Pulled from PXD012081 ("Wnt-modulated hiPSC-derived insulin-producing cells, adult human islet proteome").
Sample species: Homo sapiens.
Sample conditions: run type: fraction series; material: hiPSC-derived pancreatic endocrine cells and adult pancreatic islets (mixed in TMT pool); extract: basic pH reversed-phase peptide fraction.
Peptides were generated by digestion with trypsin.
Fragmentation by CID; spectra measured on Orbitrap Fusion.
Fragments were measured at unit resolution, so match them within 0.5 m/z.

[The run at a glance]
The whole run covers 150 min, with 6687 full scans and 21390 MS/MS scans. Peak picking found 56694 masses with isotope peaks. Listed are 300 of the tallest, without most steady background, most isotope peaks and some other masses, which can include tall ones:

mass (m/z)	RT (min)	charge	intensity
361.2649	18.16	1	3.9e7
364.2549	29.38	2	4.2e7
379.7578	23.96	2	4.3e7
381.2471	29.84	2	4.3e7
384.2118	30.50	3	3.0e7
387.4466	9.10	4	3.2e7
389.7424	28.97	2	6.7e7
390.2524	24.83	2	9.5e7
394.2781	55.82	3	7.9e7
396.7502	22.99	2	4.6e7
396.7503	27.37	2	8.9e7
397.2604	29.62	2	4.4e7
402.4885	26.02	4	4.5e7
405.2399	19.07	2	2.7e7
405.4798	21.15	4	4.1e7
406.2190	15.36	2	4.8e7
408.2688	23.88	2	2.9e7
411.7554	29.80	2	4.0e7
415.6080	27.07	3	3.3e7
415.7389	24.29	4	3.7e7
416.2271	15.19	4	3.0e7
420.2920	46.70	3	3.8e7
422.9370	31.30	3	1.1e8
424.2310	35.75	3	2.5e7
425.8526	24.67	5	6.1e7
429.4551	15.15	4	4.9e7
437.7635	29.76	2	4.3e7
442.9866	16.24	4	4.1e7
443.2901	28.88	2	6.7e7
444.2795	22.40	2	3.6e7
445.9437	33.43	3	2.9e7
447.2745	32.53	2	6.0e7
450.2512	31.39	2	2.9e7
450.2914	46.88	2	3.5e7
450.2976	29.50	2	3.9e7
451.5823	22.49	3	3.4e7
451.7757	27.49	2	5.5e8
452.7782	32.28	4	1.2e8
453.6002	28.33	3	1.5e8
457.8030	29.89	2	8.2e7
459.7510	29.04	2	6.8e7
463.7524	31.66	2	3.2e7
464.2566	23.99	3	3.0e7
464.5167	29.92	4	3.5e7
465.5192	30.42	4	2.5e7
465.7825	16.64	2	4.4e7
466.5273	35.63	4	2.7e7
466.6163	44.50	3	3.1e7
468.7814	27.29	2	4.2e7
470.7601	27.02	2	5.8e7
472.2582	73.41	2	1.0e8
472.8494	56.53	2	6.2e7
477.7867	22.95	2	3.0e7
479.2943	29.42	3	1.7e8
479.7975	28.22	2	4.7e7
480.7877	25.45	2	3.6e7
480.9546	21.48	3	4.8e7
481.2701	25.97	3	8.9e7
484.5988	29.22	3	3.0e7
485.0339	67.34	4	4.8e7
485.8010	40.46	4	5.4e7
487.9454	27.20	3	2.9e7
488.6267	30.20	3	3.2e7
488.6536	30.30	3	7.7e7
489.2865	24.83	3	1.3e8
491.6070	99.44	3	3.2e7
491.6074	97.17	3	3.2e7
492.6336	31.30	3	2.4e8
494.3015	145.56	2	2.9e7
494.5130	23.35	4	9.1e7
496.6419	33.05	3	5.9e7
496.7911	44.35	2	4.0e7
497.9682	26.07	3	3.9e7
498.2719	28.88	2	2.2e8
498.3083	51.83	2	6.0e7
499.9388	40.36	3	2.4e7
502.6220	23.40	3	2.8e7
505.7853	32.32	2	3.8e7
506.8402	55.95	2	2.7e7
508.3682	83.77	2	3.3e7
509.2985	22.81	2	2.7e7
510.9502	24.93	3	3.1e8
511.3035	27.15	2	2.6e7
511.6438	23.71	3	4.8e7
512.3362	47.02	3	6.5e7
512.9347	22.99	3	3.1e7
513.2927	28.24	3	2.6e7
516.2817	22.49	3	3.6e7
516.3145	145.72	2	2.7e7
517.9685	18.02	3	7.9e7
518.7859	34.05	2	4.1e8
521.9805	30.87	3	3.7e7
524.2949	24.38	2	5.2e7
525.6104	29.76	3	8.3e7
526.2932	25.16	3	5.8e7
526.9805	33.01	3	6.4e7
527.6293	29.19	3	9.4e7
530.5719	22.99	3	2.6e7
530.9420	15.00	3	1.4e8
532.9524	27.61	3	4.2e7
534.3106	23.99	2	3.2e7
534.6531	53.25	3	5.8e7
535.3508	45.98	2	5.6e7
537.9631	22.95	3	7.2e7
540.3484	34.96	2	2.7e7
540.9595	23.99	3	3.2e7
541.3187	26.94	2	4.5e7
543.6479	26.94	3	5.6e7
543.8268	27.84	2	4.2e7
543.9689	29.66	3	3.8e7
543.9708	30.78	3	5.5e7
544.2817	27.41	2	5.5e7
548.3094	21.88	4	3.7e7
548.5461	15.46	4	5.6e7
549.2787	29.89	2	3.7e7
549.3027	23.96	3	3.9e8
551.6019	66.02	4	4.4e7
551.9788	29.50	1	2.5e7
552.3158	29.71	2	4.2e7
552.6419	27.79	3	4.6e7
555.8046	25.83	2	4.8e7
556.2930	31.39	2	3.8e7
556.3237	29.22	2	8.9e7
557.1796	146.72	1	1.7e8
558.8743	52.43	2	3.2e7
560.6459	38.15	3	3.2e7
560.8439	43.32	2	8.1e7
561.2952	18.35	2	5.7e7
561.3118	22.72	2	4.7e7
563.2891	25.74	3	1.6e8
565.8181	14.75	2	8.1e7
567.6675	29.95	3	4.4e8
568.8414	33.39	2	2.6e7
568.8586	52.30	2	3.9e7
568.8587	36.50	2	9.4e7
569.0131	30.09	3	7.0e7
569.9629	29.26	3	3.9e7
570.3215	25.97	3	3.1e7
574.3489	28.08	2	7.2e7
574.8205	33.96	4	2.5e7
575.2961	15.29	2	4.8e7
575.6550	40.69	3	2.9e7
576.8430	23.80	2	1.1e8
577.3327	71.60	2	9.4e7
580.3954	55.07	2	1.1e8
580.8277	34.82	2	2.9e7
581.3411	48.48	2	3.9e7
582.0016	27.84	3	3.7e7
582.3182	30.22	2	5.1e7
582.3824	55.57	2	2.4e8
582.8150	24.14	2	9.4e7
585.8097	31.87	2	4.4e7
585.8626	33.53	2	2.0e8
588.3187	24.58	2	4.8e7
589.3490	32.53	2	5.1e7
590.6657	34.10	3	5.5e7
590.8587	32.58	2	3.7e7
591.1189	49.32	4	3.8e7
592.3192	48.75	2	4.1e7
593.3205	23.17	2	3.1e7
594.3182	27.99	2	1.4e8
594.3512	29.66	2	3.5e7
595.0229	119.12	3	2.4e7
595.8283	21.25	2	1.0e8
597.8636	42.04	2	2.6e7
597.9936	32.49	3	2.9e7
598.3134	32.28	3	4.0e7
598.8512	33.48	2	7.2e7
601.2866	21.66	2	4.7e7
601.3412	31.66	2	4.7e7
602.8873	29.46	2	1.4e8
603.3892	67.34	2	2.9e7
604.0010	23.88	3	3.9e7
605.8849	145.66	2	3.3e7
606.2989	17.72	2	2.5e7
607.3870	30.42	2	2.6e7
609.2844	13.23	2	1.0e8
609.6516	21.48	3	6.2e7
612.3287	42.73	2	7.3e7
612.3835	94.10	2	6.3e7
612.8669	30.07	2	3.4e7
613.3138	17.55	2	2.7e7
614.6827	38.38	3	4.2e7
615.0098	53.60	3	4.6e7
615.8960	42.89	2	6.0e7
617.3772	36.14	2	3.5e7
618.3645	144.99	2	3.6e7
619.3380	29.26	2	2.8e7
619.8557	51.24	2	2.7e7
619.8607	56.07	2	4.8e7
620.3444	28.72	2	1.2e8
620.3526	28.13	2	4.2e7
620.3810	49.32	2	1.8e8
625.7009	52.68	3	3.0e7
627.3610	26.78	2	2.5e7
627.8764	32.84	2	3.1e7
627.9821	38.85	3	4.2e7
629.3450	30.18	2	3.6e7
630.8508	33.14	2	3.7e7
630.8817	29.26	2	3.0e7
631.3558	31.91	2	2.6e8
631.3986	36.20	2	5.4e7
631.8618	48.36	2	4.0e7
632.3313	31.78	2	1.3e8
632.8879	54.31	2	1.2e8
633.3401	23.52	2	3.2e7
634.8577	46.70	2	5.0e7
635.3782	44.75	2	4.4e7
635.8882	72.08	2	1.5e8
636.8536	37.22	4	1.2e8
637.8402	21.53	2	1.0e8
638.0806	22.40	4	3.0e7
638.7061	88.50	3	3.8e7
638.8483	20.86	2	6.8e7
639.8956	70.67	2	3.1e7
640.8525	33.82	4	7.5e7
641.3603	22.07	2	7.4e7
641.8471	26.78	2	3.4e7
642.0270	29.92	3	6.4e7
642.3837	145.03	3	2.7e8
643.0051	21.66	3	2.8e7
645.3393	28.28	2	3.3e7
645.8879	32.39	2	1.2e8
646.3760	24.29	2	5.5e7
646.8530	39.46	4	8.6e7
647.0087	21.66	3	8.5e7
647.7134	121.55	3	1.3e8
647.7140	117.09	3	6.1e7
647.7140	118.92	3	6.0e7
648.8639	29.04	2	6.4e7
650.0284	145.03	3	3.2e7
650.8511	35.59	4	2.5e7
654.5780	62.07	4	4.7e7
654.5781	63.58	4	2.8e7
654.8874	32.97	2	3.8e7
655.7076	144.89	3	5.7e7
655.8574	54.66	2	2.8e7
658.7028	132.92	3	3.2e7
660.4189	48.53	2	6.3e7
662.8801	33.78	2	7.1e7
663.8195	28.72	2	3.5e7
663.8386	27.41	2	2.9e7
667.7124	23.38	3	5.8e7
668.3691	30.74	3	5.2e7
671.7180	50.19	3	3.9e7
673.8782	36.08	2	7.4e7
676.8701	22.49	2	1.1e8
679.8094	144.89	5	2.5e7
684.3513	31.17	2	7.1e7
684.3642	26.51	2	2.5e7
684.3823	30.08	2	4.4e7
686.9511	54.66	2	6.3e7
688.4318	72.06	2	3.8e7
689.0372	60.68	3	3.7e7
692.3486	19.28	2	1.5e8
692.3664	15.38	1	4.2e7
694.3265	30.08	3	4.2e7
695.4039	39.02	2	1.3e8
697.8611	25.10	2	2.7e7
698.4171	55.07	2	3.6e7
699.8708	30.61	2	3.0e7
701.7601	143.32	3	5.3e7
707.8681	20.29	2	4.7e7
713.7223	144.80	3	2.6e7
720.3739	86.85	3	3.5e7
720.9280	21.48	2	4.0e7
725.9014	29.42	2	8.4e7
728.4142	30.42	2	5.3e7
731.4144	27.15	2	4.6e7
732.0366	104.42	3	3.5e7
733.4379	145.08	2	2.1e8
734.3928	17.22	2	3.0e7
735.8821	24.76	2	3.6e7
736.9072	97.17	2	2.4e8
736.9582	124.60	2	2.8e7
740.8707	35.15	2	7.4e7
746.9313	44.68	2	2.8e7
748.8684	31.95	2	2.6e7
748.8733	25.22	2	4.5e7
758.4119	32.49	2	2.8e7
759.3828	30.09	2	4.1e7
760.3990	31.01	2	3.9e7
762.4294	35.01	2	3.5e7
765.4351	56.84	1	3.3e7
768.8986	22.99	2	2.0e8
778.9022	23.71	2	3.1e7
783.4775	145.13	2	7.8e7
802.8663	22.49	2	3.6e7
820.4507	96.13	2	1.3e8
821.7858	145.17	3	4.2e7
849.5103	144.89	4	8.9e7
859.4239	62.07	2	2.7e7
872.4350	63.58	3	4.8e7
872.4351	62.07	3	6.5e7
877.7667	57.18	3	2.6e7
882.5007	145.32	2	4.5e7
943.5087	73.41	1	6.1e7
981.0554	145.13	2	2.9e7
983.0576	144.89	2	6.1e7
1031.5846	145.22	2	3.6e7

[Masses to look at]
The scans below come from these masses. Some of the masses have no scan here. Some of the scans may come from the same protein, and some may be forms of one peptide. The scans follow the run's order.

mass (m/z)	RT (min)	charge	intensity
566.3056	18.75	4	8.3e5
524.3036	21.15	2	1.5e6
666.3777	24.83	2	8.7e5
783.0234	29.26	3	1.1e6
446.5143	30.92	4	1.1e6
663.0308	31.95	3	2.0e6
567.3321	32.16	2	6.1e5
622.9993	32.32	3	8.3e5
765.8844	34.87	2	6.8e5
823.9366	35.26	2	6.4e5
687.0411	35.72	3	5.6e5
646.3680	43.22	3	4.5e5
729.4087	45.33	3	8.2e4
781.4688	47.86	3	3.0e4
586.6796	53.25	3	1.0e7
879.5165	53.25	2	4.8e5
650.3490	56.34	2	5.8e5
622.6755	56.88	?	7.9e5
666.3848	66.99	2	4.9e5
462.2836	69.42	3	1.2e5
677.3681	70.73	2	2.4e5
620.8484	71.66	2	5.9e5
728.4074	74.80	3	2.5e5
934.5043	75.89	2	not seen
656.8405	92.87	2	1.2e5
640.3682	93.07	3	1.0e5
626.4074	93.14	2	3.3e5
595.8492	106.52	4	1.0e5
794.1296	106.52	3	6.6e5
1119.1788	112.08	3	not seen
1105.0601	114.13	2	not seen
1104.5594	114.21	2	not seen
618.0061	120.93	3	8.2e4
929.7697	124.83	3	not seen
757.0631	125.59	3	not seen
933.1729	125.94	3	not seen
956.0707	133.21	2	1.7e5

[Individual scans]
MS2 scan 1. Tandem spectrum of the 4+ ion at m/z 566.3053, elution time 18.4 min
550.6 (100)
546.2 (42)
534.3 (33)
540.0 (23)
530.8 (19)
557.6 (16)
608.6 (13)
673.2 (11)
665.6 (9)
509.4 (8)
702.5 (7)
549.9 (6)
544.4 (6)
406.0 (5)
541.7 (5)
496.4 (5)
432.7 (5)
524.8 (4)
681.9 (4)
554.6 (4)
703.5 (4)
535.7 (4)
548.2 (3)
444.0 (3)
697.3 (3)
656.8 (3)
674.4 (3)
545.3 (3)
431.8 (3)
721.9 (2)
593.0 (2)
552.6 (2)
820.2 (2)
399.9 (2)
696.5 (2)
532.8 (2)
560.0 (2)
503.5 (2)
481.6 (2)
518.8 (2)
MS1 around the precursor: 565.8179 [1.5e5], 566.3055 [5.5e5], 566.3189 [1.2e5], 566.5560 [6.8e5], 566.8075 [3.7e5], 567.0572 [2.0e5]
Rank 1: [TMT6plex]-EAQDM[Oxidation]LNHSEK[TMT6plex]EK[TMT6plex] (prob. 0.99)
Source protein: Rho-associated protein kinase 1 (ROCK1, Q13464)
Peak labels:
y9^3+	530.8
y5^2+	540.0
y6^2+	608.6
y7^2+	665.6
b4	673.2
b4 iso1	674.4
y8^2+	721.9

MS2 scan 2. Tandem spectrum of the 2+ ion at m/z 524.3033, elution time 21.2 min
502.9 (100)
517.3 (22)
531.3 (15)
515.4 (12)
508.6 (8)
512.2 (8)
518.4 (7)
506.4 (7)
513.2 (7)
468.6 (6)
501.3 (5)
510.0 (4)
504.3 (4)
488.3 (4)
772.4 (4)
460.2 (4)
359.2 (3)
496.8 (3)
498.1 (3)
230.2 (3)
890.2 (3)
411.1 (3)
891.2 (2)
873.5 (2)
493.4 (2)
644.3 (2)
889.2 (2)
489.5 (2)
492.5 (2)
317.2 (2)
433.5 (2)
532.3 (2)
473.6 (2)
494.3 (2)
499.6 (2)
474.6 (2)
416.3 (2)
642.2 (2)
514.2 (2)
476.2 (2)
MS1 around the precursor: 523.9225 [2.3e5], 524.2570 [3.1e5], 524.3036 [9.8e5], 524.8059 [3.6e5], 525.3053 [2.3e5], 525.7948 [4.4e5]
Rank 1: [TMT6plex]-SVDLQTR (prob. 0.98)
Source protein: Golgi membrane protein 1 (GOLM1, Q8NBJ4)
Peak labels:
a3	502.9
parent-H2O^2+	515.4
y4	517.3
y4 iso1	518.4
b3	531.3
b3 iso1	532.3
b4	644.3
b5	772.4
b6	873.5

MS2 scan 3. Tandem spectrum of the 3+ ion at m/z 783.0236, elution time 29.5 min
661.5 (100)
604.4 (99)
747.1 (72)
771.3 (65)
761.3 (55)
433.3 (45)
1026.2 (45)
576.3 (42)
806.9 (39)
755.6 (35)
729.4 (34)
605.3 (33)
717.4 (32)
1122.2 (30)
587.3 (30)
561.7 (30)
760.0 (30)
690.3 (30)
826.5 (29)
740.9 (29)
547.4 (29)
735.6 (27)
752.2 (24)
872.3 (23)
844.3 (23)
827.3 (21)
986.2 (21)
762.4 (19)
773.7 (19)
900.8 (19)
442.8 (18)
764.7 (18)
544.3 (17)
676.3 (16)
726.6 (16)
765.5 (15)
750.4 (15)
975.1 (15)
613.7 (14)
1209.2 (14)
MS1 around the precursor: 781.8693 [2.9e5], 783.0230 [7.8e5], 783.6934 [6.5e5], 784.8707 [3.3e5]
Rank 1: [TMT6plex]-QGEN[Deamidated]GQMM[Oxidation]SC[Carbamidomethyl]TC[Carbamidomethyl]LGNGK[TMT6plex] (prob. 0.65); or [TMT6plex]-QGEN[Deamidated]GQM[Oxidation]MSC[Carbamidomethyl]TC[Carbamidomethyl]LGNGK[TMT6plex] (prob. 0.30)
Source protein: Fibronectin (FN1, P02751)
Peak labels (best match):
y2	433.3
b3	544.3
y3	547.4
b8^2+	561.7
y4-NH3	587.3
y4	604.4
y9^2+	613.7
b10-H2O^2+	676.3
y5	717.4
b11^2+	735.6
y11^2+	752.2
b12-H2O^2+	806.9
b6	844.3
b13^2+	872.3
b14^2+	900.8

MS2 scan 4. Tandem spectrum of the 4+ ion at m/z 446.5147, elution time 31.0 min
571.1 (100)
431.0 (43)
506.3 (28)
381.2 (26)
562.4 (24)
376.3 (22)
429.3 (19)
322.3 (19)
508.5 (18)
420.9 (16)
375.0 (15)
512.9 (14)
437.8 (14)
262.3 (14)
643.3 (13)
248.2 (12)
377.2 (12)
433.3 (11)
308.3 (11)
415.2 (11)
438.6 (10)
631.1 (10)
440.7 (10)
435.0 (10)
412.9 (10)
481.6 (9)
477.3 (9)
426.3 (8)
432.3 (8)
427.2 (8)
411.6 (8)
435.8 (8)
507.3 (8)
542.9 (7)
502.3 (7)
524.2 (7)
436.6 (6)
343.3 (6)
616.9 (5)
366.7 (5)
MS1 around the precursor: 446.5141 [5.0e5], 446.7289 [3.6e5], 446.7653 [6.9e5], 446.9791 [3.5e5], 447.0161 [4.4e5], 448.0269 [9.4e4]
Rank 1: none found

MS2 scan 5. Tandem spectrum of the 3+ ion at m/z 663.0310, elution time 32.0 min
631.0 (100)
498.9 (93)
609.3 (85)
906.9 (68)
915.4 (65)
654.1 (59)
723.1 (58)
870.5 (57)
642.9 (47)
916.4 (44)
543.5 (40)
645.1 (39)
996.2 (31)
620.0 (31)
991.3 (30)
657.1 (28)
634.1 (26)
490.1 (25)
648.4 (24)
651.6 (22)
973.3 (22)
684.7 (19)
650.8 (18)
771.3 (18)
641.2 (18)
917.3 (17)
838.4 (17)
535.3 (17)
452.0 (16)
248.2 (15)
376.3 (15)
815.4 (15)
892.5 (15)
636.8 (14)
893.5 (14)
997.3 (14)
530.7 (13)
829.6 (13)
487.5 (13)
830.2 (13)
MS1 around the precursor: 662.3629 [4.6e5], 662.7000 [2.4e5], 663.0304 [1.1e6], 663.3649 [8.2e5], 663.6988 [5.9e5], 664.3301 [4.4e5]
Rank 1: [TMT6plex]-FASVQASAPQGNSHK[TMT6plex] (prob. 0.90)
Source protein: Zinc finger protein 608 (ZNF608, Q9ULD9)
Peak labels:
y1	376.3
y7^2+	498.9
b10^2+	609.3
b4	634.1
parent-H2O^3+	657.1
y5	771.3
b6-H2O	815.4
b8-H2O	973.3
b8	991.3
y7	996.2
y7 iso1	997.3

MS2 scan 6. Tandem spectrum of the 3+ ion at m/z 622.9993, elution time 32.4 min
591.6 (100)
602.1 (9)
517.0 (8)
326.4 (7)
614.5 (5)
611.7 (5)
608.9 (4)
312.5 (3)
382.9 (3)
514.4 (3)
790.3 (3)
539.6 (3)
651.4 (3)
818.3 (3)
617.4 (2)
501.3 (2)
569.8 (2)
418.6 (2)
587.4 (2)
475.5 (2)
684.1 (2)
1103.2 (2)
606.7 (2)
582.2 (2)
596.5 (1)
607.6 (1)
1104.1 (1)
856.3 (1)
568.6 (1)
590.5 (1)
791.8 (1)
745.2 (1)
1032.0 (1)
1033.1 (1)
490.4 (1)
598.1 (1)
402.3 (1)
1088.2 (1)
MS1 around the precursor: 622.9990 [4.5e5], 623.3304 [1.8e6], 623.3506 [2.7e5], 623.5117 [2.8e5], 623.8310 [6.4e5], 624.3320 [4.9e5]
Rank 1: [TMT6plex]-GQVHIANQC[Carbamidomethyl]EVGGLR (prob. 0.99)
Source protein: Chordin (CHRD, Q9H2X0)
Peak labels:
b4^2+	326.4
b5^2+	382.9
y5	501.3
b3	514.4
y9^2+	517.0
b8^2+	539.6
y11^2+	608.9
parent-H2O^3+	617.4
b4	651.4

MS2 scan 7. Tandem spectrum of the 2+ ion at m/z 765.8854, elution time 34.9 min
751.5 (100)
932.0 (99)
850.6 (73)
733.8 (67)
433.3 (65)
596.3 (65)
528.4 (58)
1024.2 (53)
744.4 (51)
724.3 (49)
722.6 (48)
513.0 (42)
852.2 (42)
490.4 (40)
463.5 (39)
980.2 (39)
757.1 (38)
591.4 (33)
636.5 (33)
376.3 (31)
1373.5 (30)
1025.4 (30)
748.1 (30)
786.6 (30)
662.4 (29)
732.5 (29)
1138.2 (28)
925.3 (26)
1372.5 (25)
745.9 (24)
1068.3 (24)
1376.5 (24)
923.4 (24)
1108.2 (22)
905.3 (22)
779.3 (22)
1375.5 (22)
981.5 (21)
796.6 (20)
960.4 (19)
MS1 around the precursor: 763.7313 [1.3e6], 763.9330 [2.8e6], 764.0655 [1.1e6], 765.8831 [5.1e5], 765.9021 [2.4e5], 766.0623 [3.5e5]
Rank 1: [TMT6plex]-YAC[Carbamidomethyl]QGC[Carbamidomethyl]WK[TMT6plex] (prob. 0.70); or [TMT6plex]-PYTC[Carbamidomethyl]GEC[Carbamidomethyl]GK[TMT6plex] as its M+1 isotope (prob. 0.05)
Source protein: Zinc finger and SCAN domain-containing protein 18 (ZSCAN18, Q8TBC5), if the peptide is right
Peak labels (best match):
y1	376.3
a3	596.3
y3	722.6
parent-H2O^2+	757.1
y4	779.3

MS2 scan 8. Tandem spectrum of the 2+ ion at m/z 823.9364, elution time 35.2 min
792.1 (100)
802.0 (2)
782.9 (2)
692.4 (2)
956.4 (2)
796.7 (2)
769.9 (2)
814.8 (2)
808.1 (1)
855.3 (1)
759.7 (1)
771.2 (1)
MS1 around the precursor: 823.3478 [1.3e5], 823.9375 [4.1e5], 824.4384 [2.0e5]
Rank 1: [TMT6plex]-GGTM[Oxidation]VTYGGMAK[TMT6plex] (prob. 0.90)
Source protein: Enoyl-[acyl-carrier-protein] reductase, mitochondrial (MECR, Q9BV79)
Peak labels:
y5	692.4
b6	792.1
y7	956.4

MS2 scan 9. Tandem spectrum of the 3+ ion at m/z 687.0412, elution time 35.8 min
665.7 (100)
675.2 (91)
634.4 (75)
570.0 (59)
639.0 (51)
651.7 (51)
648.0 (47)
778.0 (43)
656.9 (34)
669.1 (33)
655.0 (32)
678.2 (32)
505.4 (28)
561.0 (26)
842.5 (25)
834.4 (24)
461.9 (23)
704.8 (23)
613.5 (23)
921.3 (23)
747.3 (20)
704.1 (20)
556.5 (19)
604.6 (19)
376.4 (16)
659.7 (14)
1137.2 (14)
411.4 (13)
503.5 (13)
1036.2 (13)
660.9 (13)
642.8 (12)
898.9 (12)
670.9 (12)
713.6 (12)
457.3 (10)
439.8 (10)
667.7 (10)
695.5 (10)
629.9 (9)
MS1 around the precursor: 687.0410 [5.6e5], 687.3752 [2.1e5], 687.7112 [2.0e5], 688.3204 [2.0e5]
Rank 1: [TMT6plex]-NIVQHTTDSSLEEK[TMT6plex] (prob. 0.99)
Source protein: ESF1 homolog (ESF1, Q9H501)
Peak labels:
y1	376.4
b5^2+	411.4
b2	457.3
b7-H2O^2+	503.5
y2	505.4
b3	556.5
b8^2+	570.0
b9-H2O^2+	604.6
b9^2+	613.5
y3	634.4
b10-H2O^2+	648.0
b10^2+	656.9
b11^2+	713.6
y4	747.3
b12^2+	778.0
y5	834.4
b13^2+	842.5
y6	921.3

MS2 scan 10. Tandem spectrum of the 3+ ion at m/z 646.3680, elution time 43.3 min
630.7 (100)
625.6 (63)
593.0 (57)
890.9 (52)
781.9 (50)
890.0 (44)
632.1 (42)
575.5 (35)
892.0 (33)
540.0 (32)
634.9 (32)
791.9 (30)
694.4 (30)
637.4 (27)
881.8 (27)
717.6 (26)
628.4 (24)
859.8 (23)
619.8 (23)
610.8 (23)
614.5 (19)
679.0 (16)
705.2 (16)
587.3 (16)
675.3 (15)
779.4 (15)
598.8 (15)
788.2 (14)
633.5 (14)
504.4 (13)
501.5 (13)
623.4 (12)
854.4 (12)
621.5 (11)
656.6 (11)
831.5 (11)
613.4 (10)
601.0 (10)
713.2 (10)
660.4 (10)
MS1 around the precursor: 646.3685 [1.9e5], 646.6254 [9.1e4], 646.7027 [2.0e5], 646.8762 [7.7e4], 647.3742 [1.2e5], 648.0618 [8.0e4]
Rank 1: [TMT6plex]-FK[TMT6plex]NTEAIGNEVTR (prob. 0.99)
Source protein: Phosphatidylinositol 4-kinase alpha (PI4KA, P42356)
Peak labels:
y4	504.4
b5^2+	540.0
b6^2+	575.5
b7^2+	632.1
b8^2+	660.4
y6	675.3
b10^2+	781.9
b11^2+ or b3-NH3	831.5

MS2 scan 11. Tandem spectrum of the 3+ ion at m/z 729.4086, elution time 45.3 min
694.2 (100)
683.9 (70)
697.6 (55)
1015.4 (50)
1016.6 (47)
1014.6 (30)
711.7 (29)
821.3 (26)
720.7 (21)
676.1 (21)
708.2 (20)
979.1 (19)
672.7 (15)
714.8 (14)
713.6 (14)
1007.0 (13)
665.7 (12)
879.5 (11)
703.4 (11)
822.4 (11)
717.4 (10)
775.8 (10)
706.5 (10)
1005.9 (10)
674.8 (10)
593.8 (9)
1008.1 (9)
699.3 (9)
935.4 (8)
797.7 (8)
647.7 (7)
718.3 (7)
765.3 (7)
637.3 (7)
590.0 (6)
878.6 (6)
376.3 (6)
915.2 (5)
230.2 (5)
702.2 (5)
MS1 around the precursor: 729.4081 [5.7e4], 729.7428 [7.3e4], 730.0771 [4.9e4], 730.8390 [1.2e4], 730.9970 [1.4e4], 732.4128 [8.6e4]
Rank 1: [TMT6plex]-SIYLDK[TMT6plex]NEQC[Carbamidomethyl]TK[TMT6plex] (prob. 0.99)
Source protein: Testican-3 (SPOCK3, Q9BQ16)
Peak labels:
y1	376.3
b6^2+	590.0
y3	637.3
y7^2+	683.9
b4	706.5
b8^2+	711.7
y4	765.3
b9^2+	775.8
y9^2+	797.7
b5	821.3
b5 iso1	822.4
y11^2+	935.4

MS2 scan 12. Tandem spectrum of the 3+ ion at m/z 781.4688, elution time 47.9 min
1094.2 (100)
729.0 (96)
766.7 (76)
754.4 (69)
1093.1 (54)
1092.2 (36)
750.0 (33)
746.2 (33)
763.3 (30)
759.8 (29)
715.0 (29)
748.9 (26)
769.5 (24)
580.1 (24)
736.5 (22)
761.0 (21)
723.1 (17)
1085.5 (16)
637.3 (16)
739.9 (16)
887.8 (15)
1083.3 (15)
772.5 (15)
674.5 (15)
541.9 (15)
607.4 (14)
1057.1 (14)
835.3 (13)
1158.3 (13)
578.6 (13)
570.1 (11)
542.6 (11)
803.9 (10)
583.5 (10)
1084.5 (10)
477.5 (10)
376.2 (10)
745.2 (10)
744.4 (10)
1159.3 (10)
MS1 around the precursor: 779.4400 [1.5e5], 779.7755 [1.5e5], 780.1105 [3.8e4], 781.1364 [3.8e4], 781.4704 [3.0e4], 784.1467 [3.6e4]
Rank 1: [TMT6plex]-K[TMT6plex]RPLETPPEVVC[Carbamidomethyl]TK[TMT6plex] as its M+1 isotope (prob. 0.99)
Source protein: RNA-binding protein Nova-2 (NOVA2, Q9UNW9)
Peak labels:
y1	376.2
y2 or b4^2+	477.5
b5^2+	541.9
y8^2+	580.1
y3	637.3
y4	736.5
b9^2+	754.4
b10^2+	803.9
y5	835.3

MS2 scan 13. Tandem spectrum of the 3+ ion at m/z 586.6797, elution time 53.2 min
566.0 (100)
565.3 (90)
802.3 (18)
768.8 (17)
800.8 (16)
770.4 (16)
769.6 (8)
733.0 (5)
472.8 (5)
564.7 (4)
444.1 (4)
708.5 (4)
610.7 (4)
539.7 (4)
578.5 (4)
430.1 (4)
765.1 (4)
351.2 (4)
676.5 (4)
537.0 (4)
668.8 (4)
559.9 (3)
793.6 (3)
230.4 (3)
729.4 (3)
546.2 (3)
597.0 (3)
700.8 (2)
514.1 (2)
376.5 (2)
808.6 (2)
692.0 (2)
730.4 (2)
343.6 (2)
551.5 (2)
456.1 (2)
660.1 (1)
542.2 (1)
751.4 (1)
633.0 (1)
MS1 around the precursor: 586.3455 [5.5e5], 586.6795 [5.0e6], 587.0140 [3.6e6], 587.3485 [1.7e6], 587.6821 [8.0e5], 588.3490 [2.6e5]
Rank 1: [TMT6plex]-LK[TMT6plex]WGM[Oxidation]EYK[TMT6plex] (prob. 0.90)
Source protein: Small nuclear ribonucleoprotein F (SNRPF, P62306)
Peak labels:
b7^2+	692.0
y7^2+	708.5

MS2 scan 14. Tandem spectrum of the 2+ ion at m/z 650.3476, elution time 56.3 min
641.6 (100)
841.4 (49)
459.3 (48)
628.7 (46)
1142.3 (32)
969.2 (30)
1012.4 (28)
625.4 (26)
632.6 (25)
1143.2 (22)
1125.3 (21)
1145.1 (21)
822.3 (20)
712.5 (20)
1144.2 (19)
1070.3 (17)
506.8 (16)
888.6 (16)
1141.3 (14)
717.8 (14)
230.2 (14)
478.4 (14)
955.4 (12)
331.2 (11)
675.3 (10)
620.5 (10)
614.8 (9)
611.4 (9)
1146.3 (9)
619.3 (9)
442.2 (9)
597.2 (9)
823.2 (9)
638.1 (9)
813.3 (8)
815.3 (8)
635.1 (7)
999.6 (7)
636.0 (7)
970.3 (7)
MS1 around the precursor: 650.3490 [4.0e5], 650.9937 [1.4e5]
Rank 1: [TMT6plex]-TFFSENGLR (prob. 0.99)
Source protein: Zinc finger protein 423 (ZNF423, Q2M1K9) (or a close relative)
Peak labels:
y4^2+	230.2
b1	331.2
y4-NH3	442.2
y4	459.3
b2	478.4
a3	597.2
b3	625.4
parent-H2O^2+	641.6
y6	675.3
b4	712.5
a5	813.3
y7	822.3
y7 iso1	823.2
b5	841.4
b6	955.4
y8	969.2
y8 iso1	970.3
b7	1012.4

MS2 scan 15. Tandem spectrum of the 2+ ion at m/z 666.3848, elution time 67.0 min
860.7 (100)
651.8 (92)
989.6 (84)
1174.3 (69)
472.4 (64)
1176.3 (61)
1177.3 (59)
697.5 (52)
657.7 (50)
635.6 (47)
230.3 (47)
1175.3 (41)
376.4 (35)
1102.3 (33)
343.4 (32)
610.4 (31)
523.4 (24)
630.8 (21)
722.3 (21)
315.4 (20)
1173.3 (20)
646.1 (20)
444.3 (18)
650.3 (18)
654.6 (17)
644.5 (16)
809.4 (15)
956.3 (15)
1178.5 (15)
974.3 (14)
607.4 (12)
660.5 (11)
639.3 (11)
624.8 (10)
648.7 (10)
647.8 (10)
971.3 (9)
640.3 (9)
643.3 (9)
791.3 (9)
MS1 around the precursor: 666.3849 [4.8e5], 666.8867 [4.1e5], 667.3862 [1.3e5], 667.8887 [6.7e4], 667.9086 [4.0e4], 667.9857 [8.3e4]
Rank 1: [TMT6plex]-LEYSSFK[TMT6plex] (prob. 0.99)
Source protein: Kinesin-like protein KIF15 (KIF15, Q9NS87)
Peak labels:
a1	315.4
b1	343.4
y1	376.4
a2	444.3
b2	472.4
y2	523.4
a3	607.4
y3	610.4
b3	635.6
parent-H2O^2+	657.7
y4	697.5
b4	722.3
b5	809.4
y5	860.7
y6	989.6

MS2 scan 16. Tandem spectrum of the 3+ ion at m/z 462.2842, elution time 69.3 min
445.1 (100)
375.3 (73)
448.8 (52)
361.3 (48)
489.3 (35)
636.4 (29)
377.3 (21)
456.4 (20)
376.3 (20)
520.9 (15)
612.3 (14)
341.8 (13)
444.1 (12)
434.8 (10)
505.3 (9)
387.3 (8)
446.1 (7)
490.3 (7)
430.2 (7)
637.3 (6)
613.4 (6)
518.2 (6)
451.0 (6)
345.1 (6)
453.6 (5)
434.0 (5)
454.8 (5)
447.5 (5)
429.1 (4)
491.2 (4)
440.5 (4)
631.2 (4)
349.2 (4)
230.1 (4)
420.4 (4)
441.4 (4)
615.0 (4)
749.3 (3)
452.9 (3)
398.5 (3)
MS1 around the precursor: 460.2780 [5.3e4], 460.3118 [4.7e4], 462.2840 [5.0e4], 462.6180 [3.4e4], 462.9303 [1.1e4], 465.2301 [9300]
Rank 1: [TMT6plex]-DLPGHFLK[TMT6plex] (prob. 0.98)
Source protein: Zinc finger protein 608 (ZNF608, Q9ULD9)
Peak labels:
b1	345.1
b5^2+	375.3
y4^2+	387.3
a2	430.2
b6^2+	448.8
parent-H2O^3+	456.4
y2	489.3
y2 iso1	490.3
b7^2+	505.3
y7^2+	520.9
b4	612.3
b4 iso1	613.4
y3	636.4
y3 iso1	637.3
b5	749.3

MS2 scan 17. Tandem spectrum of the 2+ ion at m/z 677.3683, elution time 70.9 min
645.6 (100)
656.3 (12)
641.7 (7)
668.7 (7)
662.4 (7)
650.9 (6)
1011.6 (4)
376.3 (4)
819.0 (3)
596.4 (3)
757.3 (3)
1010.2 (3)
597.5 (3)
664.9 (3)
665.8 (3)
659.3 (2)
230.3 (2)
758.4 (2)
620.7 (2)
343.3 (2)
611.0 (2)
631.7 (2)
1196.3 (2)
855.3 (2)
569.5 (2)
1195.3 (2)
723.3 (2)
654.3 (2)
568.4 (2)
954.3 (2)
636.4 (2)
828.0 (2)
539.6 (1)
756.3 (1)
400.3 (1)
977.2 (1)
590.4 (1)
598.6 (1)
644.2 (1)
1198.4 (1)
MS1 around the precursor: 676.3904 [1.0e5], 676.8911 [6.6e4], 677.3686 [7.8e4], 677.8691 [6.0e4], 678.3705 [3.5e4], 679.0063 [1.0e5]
Rank 1: [TMT6plex]-M[Oxidation]SFGFYK[TMT6plex] (prob. 0.90)
Source protein: Uncharacterized protein KIAA0930 (KIAA0930, Q6ICG6)
Peak labels:
y1	376.3

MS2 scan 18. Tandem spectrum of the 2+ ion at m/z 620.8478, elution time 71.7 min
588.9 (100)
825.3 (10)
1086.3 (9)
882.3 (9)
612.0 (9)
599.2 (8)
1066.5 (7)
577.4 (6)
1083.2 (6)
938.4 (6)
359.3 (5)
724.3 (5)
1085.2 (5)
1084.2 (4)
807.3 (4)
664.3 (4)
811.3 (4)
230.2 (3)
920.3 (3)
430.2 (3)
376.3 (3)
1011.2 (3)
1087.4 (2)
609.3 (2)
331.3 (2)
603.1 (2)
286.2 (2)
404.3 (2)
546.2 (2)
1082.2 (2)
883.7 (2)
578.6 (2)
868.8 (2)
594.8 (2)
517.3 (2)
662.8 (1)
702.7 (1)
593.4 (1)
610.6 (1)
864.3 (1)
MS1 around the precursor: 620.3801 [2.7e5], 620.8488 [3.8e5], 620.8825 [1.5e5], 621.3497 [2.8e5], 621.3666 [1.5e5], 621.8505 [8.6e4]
Rank 1: [TMT6plex]-EAFFTIQR (prob. 0.99)
Source protein: Immunoglobulin superfamily member 1 (IGSF1, Q8N6C5)
Peak labels:
a1	331.3
b1	359.3
b2	430.2
b3	577.4
b3 iso1	578.6
parent-H2O^2+	612.0
y5	664.3
b4	724.3
b5-H2O	807.3
y6	811.3
b5	825.3
y7	882.3
b6-H2O	920.3
b6	938.4
b7	1066.5

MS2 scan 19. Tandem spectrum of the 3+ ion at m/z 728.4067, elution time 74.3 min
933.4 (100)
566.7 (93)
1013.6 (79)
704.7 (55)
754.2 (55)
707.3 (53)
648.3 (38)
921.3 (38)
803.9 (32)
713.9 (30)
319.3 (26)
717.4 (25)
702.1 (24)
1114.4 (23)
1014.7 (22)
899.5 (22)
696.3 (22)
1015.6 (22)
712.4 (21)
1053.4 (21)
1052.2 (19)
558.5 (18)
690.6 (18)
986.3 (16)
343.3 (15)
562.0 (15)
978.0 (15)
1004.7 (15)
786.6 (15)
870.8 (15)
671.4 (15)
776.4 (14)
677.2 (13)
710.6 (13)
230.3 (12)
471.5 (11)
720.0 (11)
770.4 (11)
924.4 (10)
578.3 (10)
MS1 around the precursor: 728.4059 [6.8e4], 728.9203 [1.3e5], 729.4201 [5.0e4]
Rank 1: [TMT6plex]-LTGGTK[TMT6plex]DYIVVGSDSGR (prob. 0.99)
Source protein: Splicing factor 3B subunit 3 (SF3B3, Q15393)
Peak labels:
y3	319.3
b1	343.3
b4	558.5
y14^3+	562.0
b7^2+	566.7
y6	578.3
b8^2+	648.3
y7	677.2
b9^2+	704.7
b10^2+	754.2
y8	776.4
b11^2+	803.9
y15^2+	870.8
y16^2+	921.3
b14-H2O^2+	924.4
b14^2+	933.4

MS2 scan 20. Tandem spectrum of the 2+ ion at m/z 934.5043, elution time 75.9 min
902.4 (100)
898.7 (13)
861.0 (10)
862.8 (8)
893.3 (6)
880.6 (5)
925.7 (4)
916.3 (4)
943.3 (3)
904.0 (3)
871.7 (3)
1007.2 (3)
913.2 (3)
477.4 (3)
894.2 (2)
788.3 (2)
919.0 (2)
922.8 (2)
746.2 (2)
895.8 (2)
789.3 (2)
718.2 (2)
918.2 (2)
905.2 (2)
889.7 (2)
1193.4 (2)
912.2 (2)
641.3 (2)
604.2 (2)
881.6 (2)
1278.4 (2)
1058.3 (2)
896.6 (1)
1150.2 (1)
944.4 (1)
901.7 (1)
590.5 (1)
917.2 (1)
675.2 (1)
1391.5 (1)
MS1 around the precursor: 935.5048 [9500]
Rank 1: [TMT6plex]-SWTAADM[Oxidation]AAQITK[TMT6plex] (prob. 0.90)
Source protein: HLA class I histocompatibility antigen, A alpha chain (HLA-A, P04439) (or a close relative)
Peak labels:
y2	477.4
b6	861.0
y7	1007.2

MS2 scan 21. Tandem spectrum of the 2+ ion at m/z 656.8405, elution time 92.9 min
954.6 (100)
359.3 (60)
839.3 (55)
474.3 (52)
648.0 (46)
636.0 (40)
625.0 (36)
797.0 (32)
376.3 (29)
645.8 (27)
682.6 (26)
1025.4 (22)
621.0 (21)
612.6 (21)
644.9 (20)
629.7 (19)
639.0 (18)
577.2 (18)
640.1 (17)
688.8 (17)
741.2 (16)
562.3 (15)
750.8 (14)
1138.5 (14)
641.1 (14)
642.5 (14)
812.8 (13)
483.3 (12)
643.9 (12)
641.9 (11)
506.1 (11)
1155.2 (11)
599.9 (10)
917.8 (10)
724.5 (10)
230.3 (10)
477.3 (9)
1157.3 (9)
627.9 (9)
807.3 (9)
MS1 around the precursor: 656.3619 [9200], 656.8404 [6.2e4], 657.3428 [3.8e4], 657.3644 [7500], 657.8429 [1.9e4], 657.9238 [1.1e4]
Rank 1: [TMT6plex]-EFAFDDALR (prob. 0.99)
Source protein: TBC1 domain family member 25 (TBC1D25, Q3MII6)
Peak labels:
y3 or b1	359.3
y4	474.3
b2	506.1
b3	577.2
parent-H2O^2+	648.0
b4	724.5
y7	807.3
b5	839.3
y8	954.6
b7	1025.4
b8	1138.5

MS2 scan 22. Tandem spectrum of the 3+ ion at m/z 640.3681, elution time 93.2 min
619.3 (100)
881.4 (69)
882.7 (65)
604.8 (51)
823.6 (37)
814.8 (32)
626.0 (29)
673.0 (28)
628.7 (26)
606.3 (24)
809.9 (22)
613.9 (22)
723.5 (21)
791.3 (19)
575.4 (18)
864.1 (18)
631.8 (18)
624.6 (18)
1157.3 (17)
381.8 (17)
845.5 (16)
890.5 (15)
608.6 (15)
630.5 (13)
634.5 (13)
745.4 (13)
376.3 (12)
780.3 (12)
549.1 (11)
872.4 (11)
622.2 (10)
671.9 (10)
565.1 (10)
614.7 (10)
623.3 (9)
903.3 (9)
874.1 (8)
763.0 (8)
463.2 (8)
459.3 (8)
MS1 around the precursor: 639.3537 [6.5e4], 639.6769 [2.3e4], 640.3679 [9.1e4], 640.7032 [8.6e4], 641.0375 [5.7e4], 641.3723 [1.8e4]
Rank 1: [TMT6plex]-AASFRPGLVSETLSVR (prob. 0.99)
Source protein: Protein timeless homolog (TIMELESS, Q9UNS1)
Peak labels:
b5^2+	381.8
b3	459.3
b9^2+	565.1
y5	575.4
b4	606.3
b10^2+	608.6
parent-H2O^3+	634.5
b11^2+	673.0
b12^2+	723.5
b5-NH3	745.4
b13^2+	780.3
y7	791.3
y15^2+	809.9
b14^2+	823.6
b15-H2O^2+	864.1
y8	890.5

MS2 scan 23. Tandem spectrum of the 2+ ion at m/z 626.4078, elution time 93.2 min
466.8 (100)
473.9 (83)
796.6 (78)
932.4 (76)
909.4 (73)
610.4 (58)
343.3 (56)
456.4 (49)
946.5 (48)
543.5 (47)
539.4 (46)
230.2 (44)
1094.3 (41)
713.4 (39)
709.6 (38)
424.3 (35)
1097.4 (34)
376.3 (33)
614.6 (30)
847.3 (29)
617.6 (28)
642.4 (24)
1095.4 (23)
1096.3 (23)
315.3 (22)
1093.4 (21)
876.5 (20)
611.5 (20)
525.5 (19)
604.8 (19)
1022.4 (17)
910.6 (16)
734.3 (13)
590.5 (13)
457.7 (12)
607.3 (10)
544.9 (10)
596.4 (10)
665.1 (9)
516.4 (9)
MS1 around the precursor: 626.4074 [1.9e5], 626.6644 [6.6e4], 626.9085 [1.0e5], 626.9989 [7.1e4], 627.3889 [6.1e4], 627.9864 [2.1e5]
Rank 1: [TMT6plex]-LLSLYGK[TMT6plex] (prob. 0.85); or [TMT6plex]-LLSLGYK[TMT6plex] (prob. 0.10)
Source protein: Isoform 4 of Carnitine O-palmitoyltransferase 1, muscle isoform (CPT1B, Q92523-4)
Peak labels (best match):
a1	315.3
b1	343.3
y1	376.3
b2	456.4
b3-H2O	525.5
b3	543.5
y3	596.4
parent-H2O^2+	617.6
y4	709.6
y5	796.6
b6	876.5

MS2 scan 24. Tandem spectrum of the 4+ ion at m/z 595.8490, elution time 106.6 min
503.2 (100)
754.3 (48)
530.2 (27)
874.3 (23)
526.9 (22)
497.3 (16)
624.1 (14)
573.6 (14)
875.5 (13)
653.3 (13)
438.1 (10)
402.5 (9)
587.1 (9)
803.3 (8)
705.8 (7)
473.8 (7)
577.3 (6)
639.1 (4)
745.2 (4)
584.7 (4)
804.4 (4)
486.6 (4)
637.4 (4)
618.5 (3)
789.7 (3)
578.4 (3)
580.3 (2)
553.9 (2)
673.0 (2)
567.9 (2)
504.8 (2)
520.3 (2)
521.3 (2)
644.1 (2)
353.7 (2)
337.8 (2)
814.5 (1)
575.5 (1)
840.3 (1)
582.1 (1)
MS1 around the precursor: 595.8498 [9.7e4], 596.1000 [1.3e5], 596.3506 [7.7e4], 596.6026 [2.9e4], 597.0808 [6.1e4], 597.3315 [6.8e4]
Rank 1: [TMT6plex]-IYAPEAPYTSPDK[TMT6plex]LK[TMT6plex] (prob. 0.99)
Source protein: Sister chromatid cohesion protein PDS5 homolog B (PDS5B, Q9NTI5)
Peak labels:
y9^3+	503.2
y10^3+	526.9
b8^2+	567.9
y6^2+	573.6
b3	577.3
b3 iso1	578.4
b9^2+	618.5
y7^2+	624.1
y9^2+	754.3
y10^2+	789.7
b5	803.3
b5 iso1	804.4
b6	874.3
b6 iso1	875.5

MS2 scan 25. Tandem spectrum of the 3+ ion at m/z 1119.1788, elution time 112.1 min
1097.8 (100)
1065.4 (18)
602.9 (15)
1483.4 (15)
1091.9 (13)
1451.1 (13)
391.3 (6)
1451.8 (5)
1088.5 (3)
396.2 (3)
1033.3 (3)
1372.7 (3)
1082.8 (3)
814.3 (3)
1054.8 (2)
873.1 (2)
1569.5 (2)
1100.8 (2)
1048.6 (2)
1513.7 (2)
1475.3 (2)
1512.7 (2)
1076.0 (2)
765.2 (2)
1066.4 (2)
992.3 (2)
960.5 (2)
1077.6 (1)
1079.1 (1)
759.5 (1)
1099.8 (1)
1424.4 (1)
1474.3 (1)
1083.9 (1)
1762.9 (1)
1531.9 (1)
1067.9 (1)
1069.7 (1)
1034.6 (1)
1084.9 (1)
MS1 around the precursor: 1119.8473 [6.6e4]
Rank 1: [TMT6plex]-TNTNVNC[Carbamidomethyl]PIEC[Carbamidomethyl]FM[Oxidation]PLDVQADREDSRE (prob. 0.90)
Source protein: Fibronectin (FN1, P02751)
Peak labels:
y3	391.3
y6^2+	396.2
y10^2+ or y15-H2O^3+	602.9
b7	1033.3
y9-NH3	1088.5
b10	1372.7
b23^2+	1483.4

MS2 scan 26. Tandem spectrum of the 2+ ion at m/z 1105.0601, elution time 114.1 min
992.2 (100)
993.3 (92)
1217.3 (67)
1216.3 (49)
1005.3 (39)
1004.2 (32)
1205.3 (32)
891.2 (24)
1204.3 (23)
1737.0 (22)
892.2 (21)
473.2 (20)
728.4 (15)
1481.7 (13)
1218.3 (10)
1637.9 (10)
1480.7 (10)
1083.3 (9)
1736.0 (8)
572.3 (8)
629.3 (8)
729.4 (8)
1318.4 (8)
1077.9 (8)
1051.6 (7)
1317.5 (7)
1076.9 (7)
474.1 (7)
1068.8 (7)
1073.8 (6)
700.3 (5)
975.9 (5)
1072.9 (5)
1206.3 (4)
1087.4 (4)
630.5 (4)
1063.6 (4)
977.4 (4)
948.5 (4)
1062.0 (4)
Rank 1: [TMT6plex]-GADVGVYIPDPTQEAQYR as its M+1 isotope (prob. 0.75); or [TMT6plex]-GADVGVYIPDPTQEAQ[Deamidated]YR (prob. 0.05); or [TMT6plex]-GADVGVYIPDPTQ[Deamidated]EAQYR (prob. 0.05)
Source protein: Mediator of RNA polymerase II transcription subunit 13 (MED13, Q9UHV7)
Peak labels (best match):
b3	473.2
b3 iso1	474.1
b4	572.3
b5	629.3
b5 iso1	630.5
a6	700.3
b6	728.4
b6 iso1	729.4
b7	891.2
y8	992.2
b8	1004.2
y10	1204.3
b10	1216.3
y11	1317.5
y12	1480.7
y15	1736.0

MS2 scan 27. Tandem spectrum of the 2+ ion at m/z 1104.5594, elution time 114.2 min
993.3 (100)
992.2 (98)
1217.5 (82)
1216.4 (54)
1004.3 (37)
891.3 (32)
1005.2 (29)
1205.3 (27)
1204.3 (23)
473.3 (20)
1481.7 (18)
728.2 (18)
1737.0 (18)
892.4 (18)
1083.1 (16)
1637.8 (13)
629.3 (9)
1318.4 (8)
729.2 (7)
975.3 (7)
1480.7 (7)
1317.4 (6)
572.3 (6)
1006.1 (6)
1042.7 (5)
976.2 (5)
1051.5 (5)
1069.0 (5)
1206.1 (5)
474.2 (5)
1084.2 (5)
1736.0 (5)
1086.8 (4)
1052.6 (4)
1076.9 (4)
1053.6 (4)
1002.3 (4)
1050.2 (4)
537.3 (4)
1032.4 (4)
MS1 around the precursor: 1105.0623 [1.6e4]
Rank 1: [TMT6plex]-GADVGVYIPDPTQEAQYR (prob. 0.90)
Source protein: Mediator of RNA polymerase II transcription subunit 13 (MED13, Q9UHV7)
Peak labels:
b3	473.3
b3 iso1	474.2
y4	537.3
b4	572.3
b5	629.3
b6	728.2
b6 iso1	729.2
b7	891.3
b7 iso1	892.4
y8-NH3	975.3
y8-NH3 iso1	976.2
y8	992.2
b8	1004.3
b8 iso1	1005.2
y10	1204.3
b10	1216.4
y11	1317.4
y12	1480.7
y15	1736.0

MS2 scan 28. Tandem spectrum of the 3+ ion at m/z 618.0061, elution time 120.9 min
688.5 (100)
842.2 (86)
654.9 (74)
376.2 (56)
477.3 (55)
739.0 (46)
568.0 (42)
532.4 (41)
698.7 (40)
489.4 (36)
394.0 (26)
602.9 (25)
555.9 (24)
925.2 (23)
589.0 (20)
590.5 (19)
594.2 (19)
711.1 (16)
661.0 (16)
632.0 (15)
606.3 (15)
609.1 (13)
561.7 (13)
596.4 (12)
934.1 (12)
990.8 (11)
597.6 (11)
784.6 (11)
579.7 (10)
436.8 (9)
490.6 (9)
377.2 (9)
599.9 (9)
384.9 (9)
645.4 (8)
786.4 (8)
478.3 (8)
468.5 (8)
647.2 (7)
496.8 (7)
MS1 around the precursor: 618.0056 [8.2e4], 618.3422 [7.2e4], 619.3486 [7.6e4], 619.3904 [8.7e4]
Rank 1: [TMT6plex]-SWTAADMAAQITK[TMT6plex] (prob. 0.90)
Source protein: HLA class I histocompatibility antigen, A alpha chain (HLA-A, P04439) (or a close relative)
Peak labels:
y1	376.2
y1 iso1	377.2
y2	477.3
y2 iso1	478.3
b8^2+	532.4
b9^2+	568.0
y3	590.5
b10^2+	632.0
b11^2+	688.5
b12^2+	739.0

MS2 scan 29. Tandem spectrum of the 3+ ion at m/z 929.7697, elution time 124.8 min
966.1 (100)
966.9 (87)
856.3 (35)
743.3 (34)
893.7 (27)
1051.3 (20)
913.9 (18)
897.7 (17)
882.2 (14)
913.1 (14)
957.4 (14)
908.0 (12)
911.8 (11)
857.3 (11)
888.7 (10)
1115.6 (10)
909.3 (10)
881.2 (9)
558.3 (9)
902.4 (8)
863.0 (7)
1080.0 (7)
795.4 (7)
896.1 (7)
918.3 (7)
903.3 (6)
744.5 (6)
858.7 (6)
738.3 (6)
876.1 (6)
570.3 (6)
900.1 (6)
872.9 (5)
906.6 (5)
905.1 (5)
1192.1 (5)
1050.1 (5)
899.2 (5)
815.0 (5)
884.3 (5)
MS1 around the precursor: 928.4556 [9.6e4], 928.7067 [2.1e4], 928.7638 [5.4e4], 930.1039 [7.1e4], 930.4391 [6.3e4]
Rank 1: not identified

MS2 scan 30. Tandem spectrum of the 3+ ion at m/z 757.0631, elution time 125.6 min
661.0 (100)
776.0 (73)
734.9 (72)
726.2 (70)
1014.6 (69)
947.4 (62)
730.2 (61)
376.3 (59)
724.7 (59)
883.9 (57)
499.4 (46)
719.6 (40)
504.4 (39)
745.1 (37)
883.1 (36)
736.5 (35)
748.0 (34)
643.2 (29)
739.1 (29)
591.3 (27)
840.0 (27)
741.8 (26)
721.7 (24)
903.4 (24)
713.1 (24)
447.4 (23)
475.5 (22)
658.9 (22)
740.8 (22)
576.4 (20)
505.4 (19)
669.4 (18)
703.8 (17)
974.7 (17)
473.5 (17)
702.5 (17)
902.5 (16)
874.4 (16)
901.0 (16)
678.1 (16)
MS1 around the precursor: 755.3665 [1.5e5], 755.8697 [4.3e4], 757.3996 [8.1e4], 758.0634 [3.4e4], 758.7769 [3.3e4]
Rank 1: [TMT6plex]-QFPENSLQM[Oxidation]MVQSGAK[TMT6plex] (prob. 0.90); or [TMT6plex]-QFPENSLQMM[Oxidation]VQSGAK[TMT6plex] (prob. 0.10)
Source protein: DNA-directed RNA polymerase I subunit RPA1 (POLR1A, O95602)
Peak labels (best match):
y1	376.3
y2	447.4
y7^2+	475.5
y3	504.4
y4	591.3
b9^2+	661.0
y10^2+	669.4
y5-NH3	702.5
y11^2+	713.1
y5	719.6
b10^2+	726.2
b11^2+	776.0
b12^2+	840.0
y14^2+	883.1
b13^2+	883.9
b15^2+	947.4

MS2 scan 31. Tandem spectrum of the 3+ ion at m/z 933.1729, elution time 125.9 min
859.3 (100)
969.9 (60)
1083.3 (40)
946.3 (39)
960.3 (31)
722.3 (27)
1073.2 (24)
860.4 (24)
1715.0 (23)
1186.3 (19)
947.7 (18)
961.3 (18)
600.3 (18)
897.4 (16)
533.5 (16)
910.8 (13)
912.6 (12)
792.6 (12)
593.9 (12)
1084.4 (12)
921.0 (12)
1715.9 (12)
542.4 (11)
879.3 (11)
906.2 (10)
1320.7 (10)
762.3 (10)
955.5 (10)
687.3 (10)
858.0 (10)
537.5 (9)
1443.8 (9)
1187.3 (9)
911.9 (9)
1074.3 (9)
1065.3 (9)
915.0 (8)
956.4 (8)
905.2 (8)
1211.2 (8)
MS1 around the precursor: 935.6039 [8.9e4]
Rank 1: [TMT6plex]-EAAVSASDILQESAIHSPGTVEK[TMT6plex] (prob. 0.99)
Source protein: Protein CUSTOS (CUSTOS, Q96C57)
Peak labels:
y8^2+	542.4
b4	600.3
b5 or y4-H2O	687.3
b12^2+	722.3
y5	762.3
b15^2+	858.0
y6	859.3
y6 iso1	860.4
y7	946.3
b8	960.3
b8 iso1	961.3
b17^2+	969.9
b9	1073.2
b9 iso1	1074.3
y8	1083.3
y8 iso1	1084.4
b10	1186.3
b10 iso1	1187.3
y22-H2O^2+ or b22^2+	1211.2
b12	1443.8

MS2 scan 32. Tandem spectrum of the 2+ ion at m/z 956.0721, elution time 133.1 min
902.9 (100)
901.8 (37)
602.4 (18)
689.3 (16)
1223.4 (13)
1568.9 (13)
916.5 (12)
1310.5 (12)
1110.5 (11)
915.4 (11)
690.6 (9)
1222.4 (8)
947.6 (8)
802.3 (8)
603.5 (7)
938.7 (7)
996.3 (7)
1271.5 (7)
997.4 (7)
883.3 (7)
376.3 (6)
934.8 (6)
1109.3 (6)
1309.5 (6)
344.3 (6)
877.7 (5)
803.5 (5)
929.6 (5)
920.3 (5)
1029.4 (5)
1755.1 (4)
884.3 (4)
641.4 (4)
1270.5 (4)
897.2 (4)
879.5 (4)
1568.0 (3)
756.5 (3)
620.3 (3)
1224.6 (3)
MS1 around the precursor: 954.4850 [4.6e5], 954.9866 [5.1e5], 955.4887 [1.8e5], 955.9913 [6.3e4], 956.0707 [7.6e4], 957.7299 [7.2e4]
Rank 1: [TMT6plex]-NPSINQILLSPEK[TMT6plex] (prob. 0.99)
Source protein: Proteasome activator complex subunit 4 (PSME4, Q14997)
Peak labels:
b1	344.3
y1	376.3
y3	602.4
y3 iso1	603.5
b4	641.4
y4	689.3
y5	802.3
b6	883.3
b6 iso1	884.3
y6-H2O	897.2
y6	915.4
b7	996.3
b8	1109.3
b9	1222.4
y9	1270.5
b10	1309.5
y12	1568.0

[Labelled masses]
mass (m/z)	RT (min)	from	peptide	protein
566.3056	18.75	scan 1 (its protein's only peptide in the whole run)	[TMT6plex]-EAQDM[Oxidation]LNHSEK[TMT6plex]EK[TMT6plex]	ROCK1 (rests on one peptide)
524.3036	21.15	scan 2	[TMT6plex]-SVDLQTR	GOLM1
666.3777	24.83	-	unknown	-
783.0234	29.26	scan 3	[TMT6plex]-QGEN[Deamidated]GQMM[Oxidation]SC[Carbamidomethyl]TC[Carbamidomethyl]LGNGK[TMT6plex] (site uncertain)	FN1
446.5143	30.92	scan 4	unknown	-
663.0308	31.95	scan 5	[TMT6plex]-FASVQASAPQGNSHK[TMT6plex]	ZNF608
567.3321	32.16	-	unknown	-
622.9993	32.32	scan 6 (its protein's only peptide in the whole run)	[TMT6plex]-GQVHIANQC[Carbamidomethyl]EVGGLR	CHRD (rests on one peptide)
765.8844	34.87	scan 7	[TMT6plex]-YAC[Carbamidomethyl]QGC[Carbamidomethyl]WK[TMT6plex] (uncertain)	ZSCAN18, if the peptide is right
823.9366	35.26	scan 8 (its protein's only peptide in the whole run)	[TMT6plex]-GGTM[Oxidation]VTYGGMAK[TMT6plex]	MECR (rests on one peptide)
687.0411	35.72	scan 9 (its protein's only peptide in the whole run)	[TMT6plex]-NIVQHTTDSSLEEK[TMT6plex]	ESF1 (rests on one peptide)
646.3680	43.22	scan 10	[TMT6plex]-FK[TMT6plex]NTEAIGNEVTR	PI4KA
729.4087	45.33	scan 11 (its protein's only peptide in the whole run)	[TMT6plex]-SIYLDK[TMT6plex]NEQC[Carbamidomethyl]TK[TMT6plex]	SPOCK3 (rests on one peptide)
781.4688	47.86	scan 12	[TMT6plex]-K[TMT6plex]RPLETPPEVVC[Carbamidomethyl]TK[TMT6plex] as its M+1 isotope	NOVA2
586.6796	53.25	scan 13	[TMT6plex]-LK[TMT6plex]WGM[Oxidation]EYK[TMT6plex]	SNRPF
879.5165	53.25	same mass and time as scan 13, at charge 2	[TMT6plex]-LK[TMT6plex]WGM[Oxidation]EYK[TMT6plex]	SNRPF
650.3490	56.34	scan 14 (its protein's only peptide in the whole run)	[TMT6plex]-TFFSENGLR	ZNF423 (or a close relative) (rests on one peptide)
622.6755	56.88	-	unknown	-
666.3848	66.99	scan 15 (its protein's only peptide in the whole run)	[TMT6plex]-LEYSSFK[TMT6plex]	KIF15 (rests on one peptide)
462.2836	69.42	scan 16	[TMT6plex]-DLPGHFLK[TMT6plex]	ZNF608
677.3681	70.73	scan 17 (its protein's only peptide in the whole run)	[TMT6plex]-M[Oxidation]SFGFYK[TMT6plex]	KIAA0930 (rests on one peptide)
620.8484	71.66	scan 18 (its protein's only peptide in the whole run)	[TMT6plex]-EAFFTIQR	IGSF1 (rests on one peptide)
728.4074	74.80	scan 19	[TMT6plex]-LTGGTK[TMT6plex]DYIVVGSDSGR	SF3B3
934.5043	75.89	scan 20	[TMT6plex]-SWTAADM[Oxidation]AAQITK[TMT6plex]	HLA-A (or a close relative)
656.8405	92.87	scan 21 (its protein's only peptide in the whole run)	[TMT6plex]-EFAFDDALR	TBC1D25 (rests on one peptide)
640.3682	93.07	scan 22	[TMT6plex]-AASFRPGLVSETLSVR	TIMELESS
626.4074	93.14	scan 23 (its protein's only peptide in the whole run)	[TMT6plex]-LLSLYGK[TMT6plex]	CPT1B (rests on one peptide)
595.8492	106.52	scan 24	[TMT6plex]-IYAPEAPYTSPDK[TMT6plex]LK[TMT6plex]	PDS5B
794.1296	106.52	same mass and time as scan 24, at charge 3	[TMT6plex]-IYAPEAPYTSPDK[TMT6plex]LK[TMT6plex]	PDS5B
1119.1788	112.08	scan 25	[TMT6plex]-TNTNVNC[Carbamidomethyl]PIEC[Carbamidomethyl]FM[Oxidation]PLDVQADREDSRE	FN1
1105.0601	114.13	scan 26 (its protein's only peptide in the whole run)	[TMT6plex]-GADVGVYIPDPTQEAQYR as its M+1 isotope (uncertain)	MED13 (rests on one peptide)
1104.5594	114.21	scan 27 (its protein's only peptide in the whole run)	[TMT6plex]-GADVGVYIPDPTQEAQYR	MED13 (rests on one peptide)
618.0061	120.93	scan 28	[TMT6plex]-SWTAADMAAQITK[TMT6plex]	HLA-A (or a close relative)
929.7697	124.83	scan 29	unknown	-
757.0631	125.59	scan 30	[TMT6plex]-QFPENSLQM[Oxidation]MVQSGAK[TMT6plex] (site uncertain)	POLR1A
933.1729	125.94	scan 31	[TMT6plex]-EAAVSASDILQESAIHSPGTVEK[TMT6plex]	CUSTOS
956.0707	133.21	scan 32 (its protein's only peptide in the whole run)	[TMT6plex]-NPSINQILLSPEK[TMT6plex]	PSME4 (rests on one peptide)

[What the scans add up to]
- Scans 3 and 25: 2 peptides of Fibronectin (FN1, P02751). These scans cover residues 2358-2374 and 2452-2477 of its 2477 residues.
- Scans 5 and 16: 2 peptides of Zinc finger protein 608 (ZNF608, Q9ULD9). These scans cover residues 85-99 and 848-855 of its 1512 residues.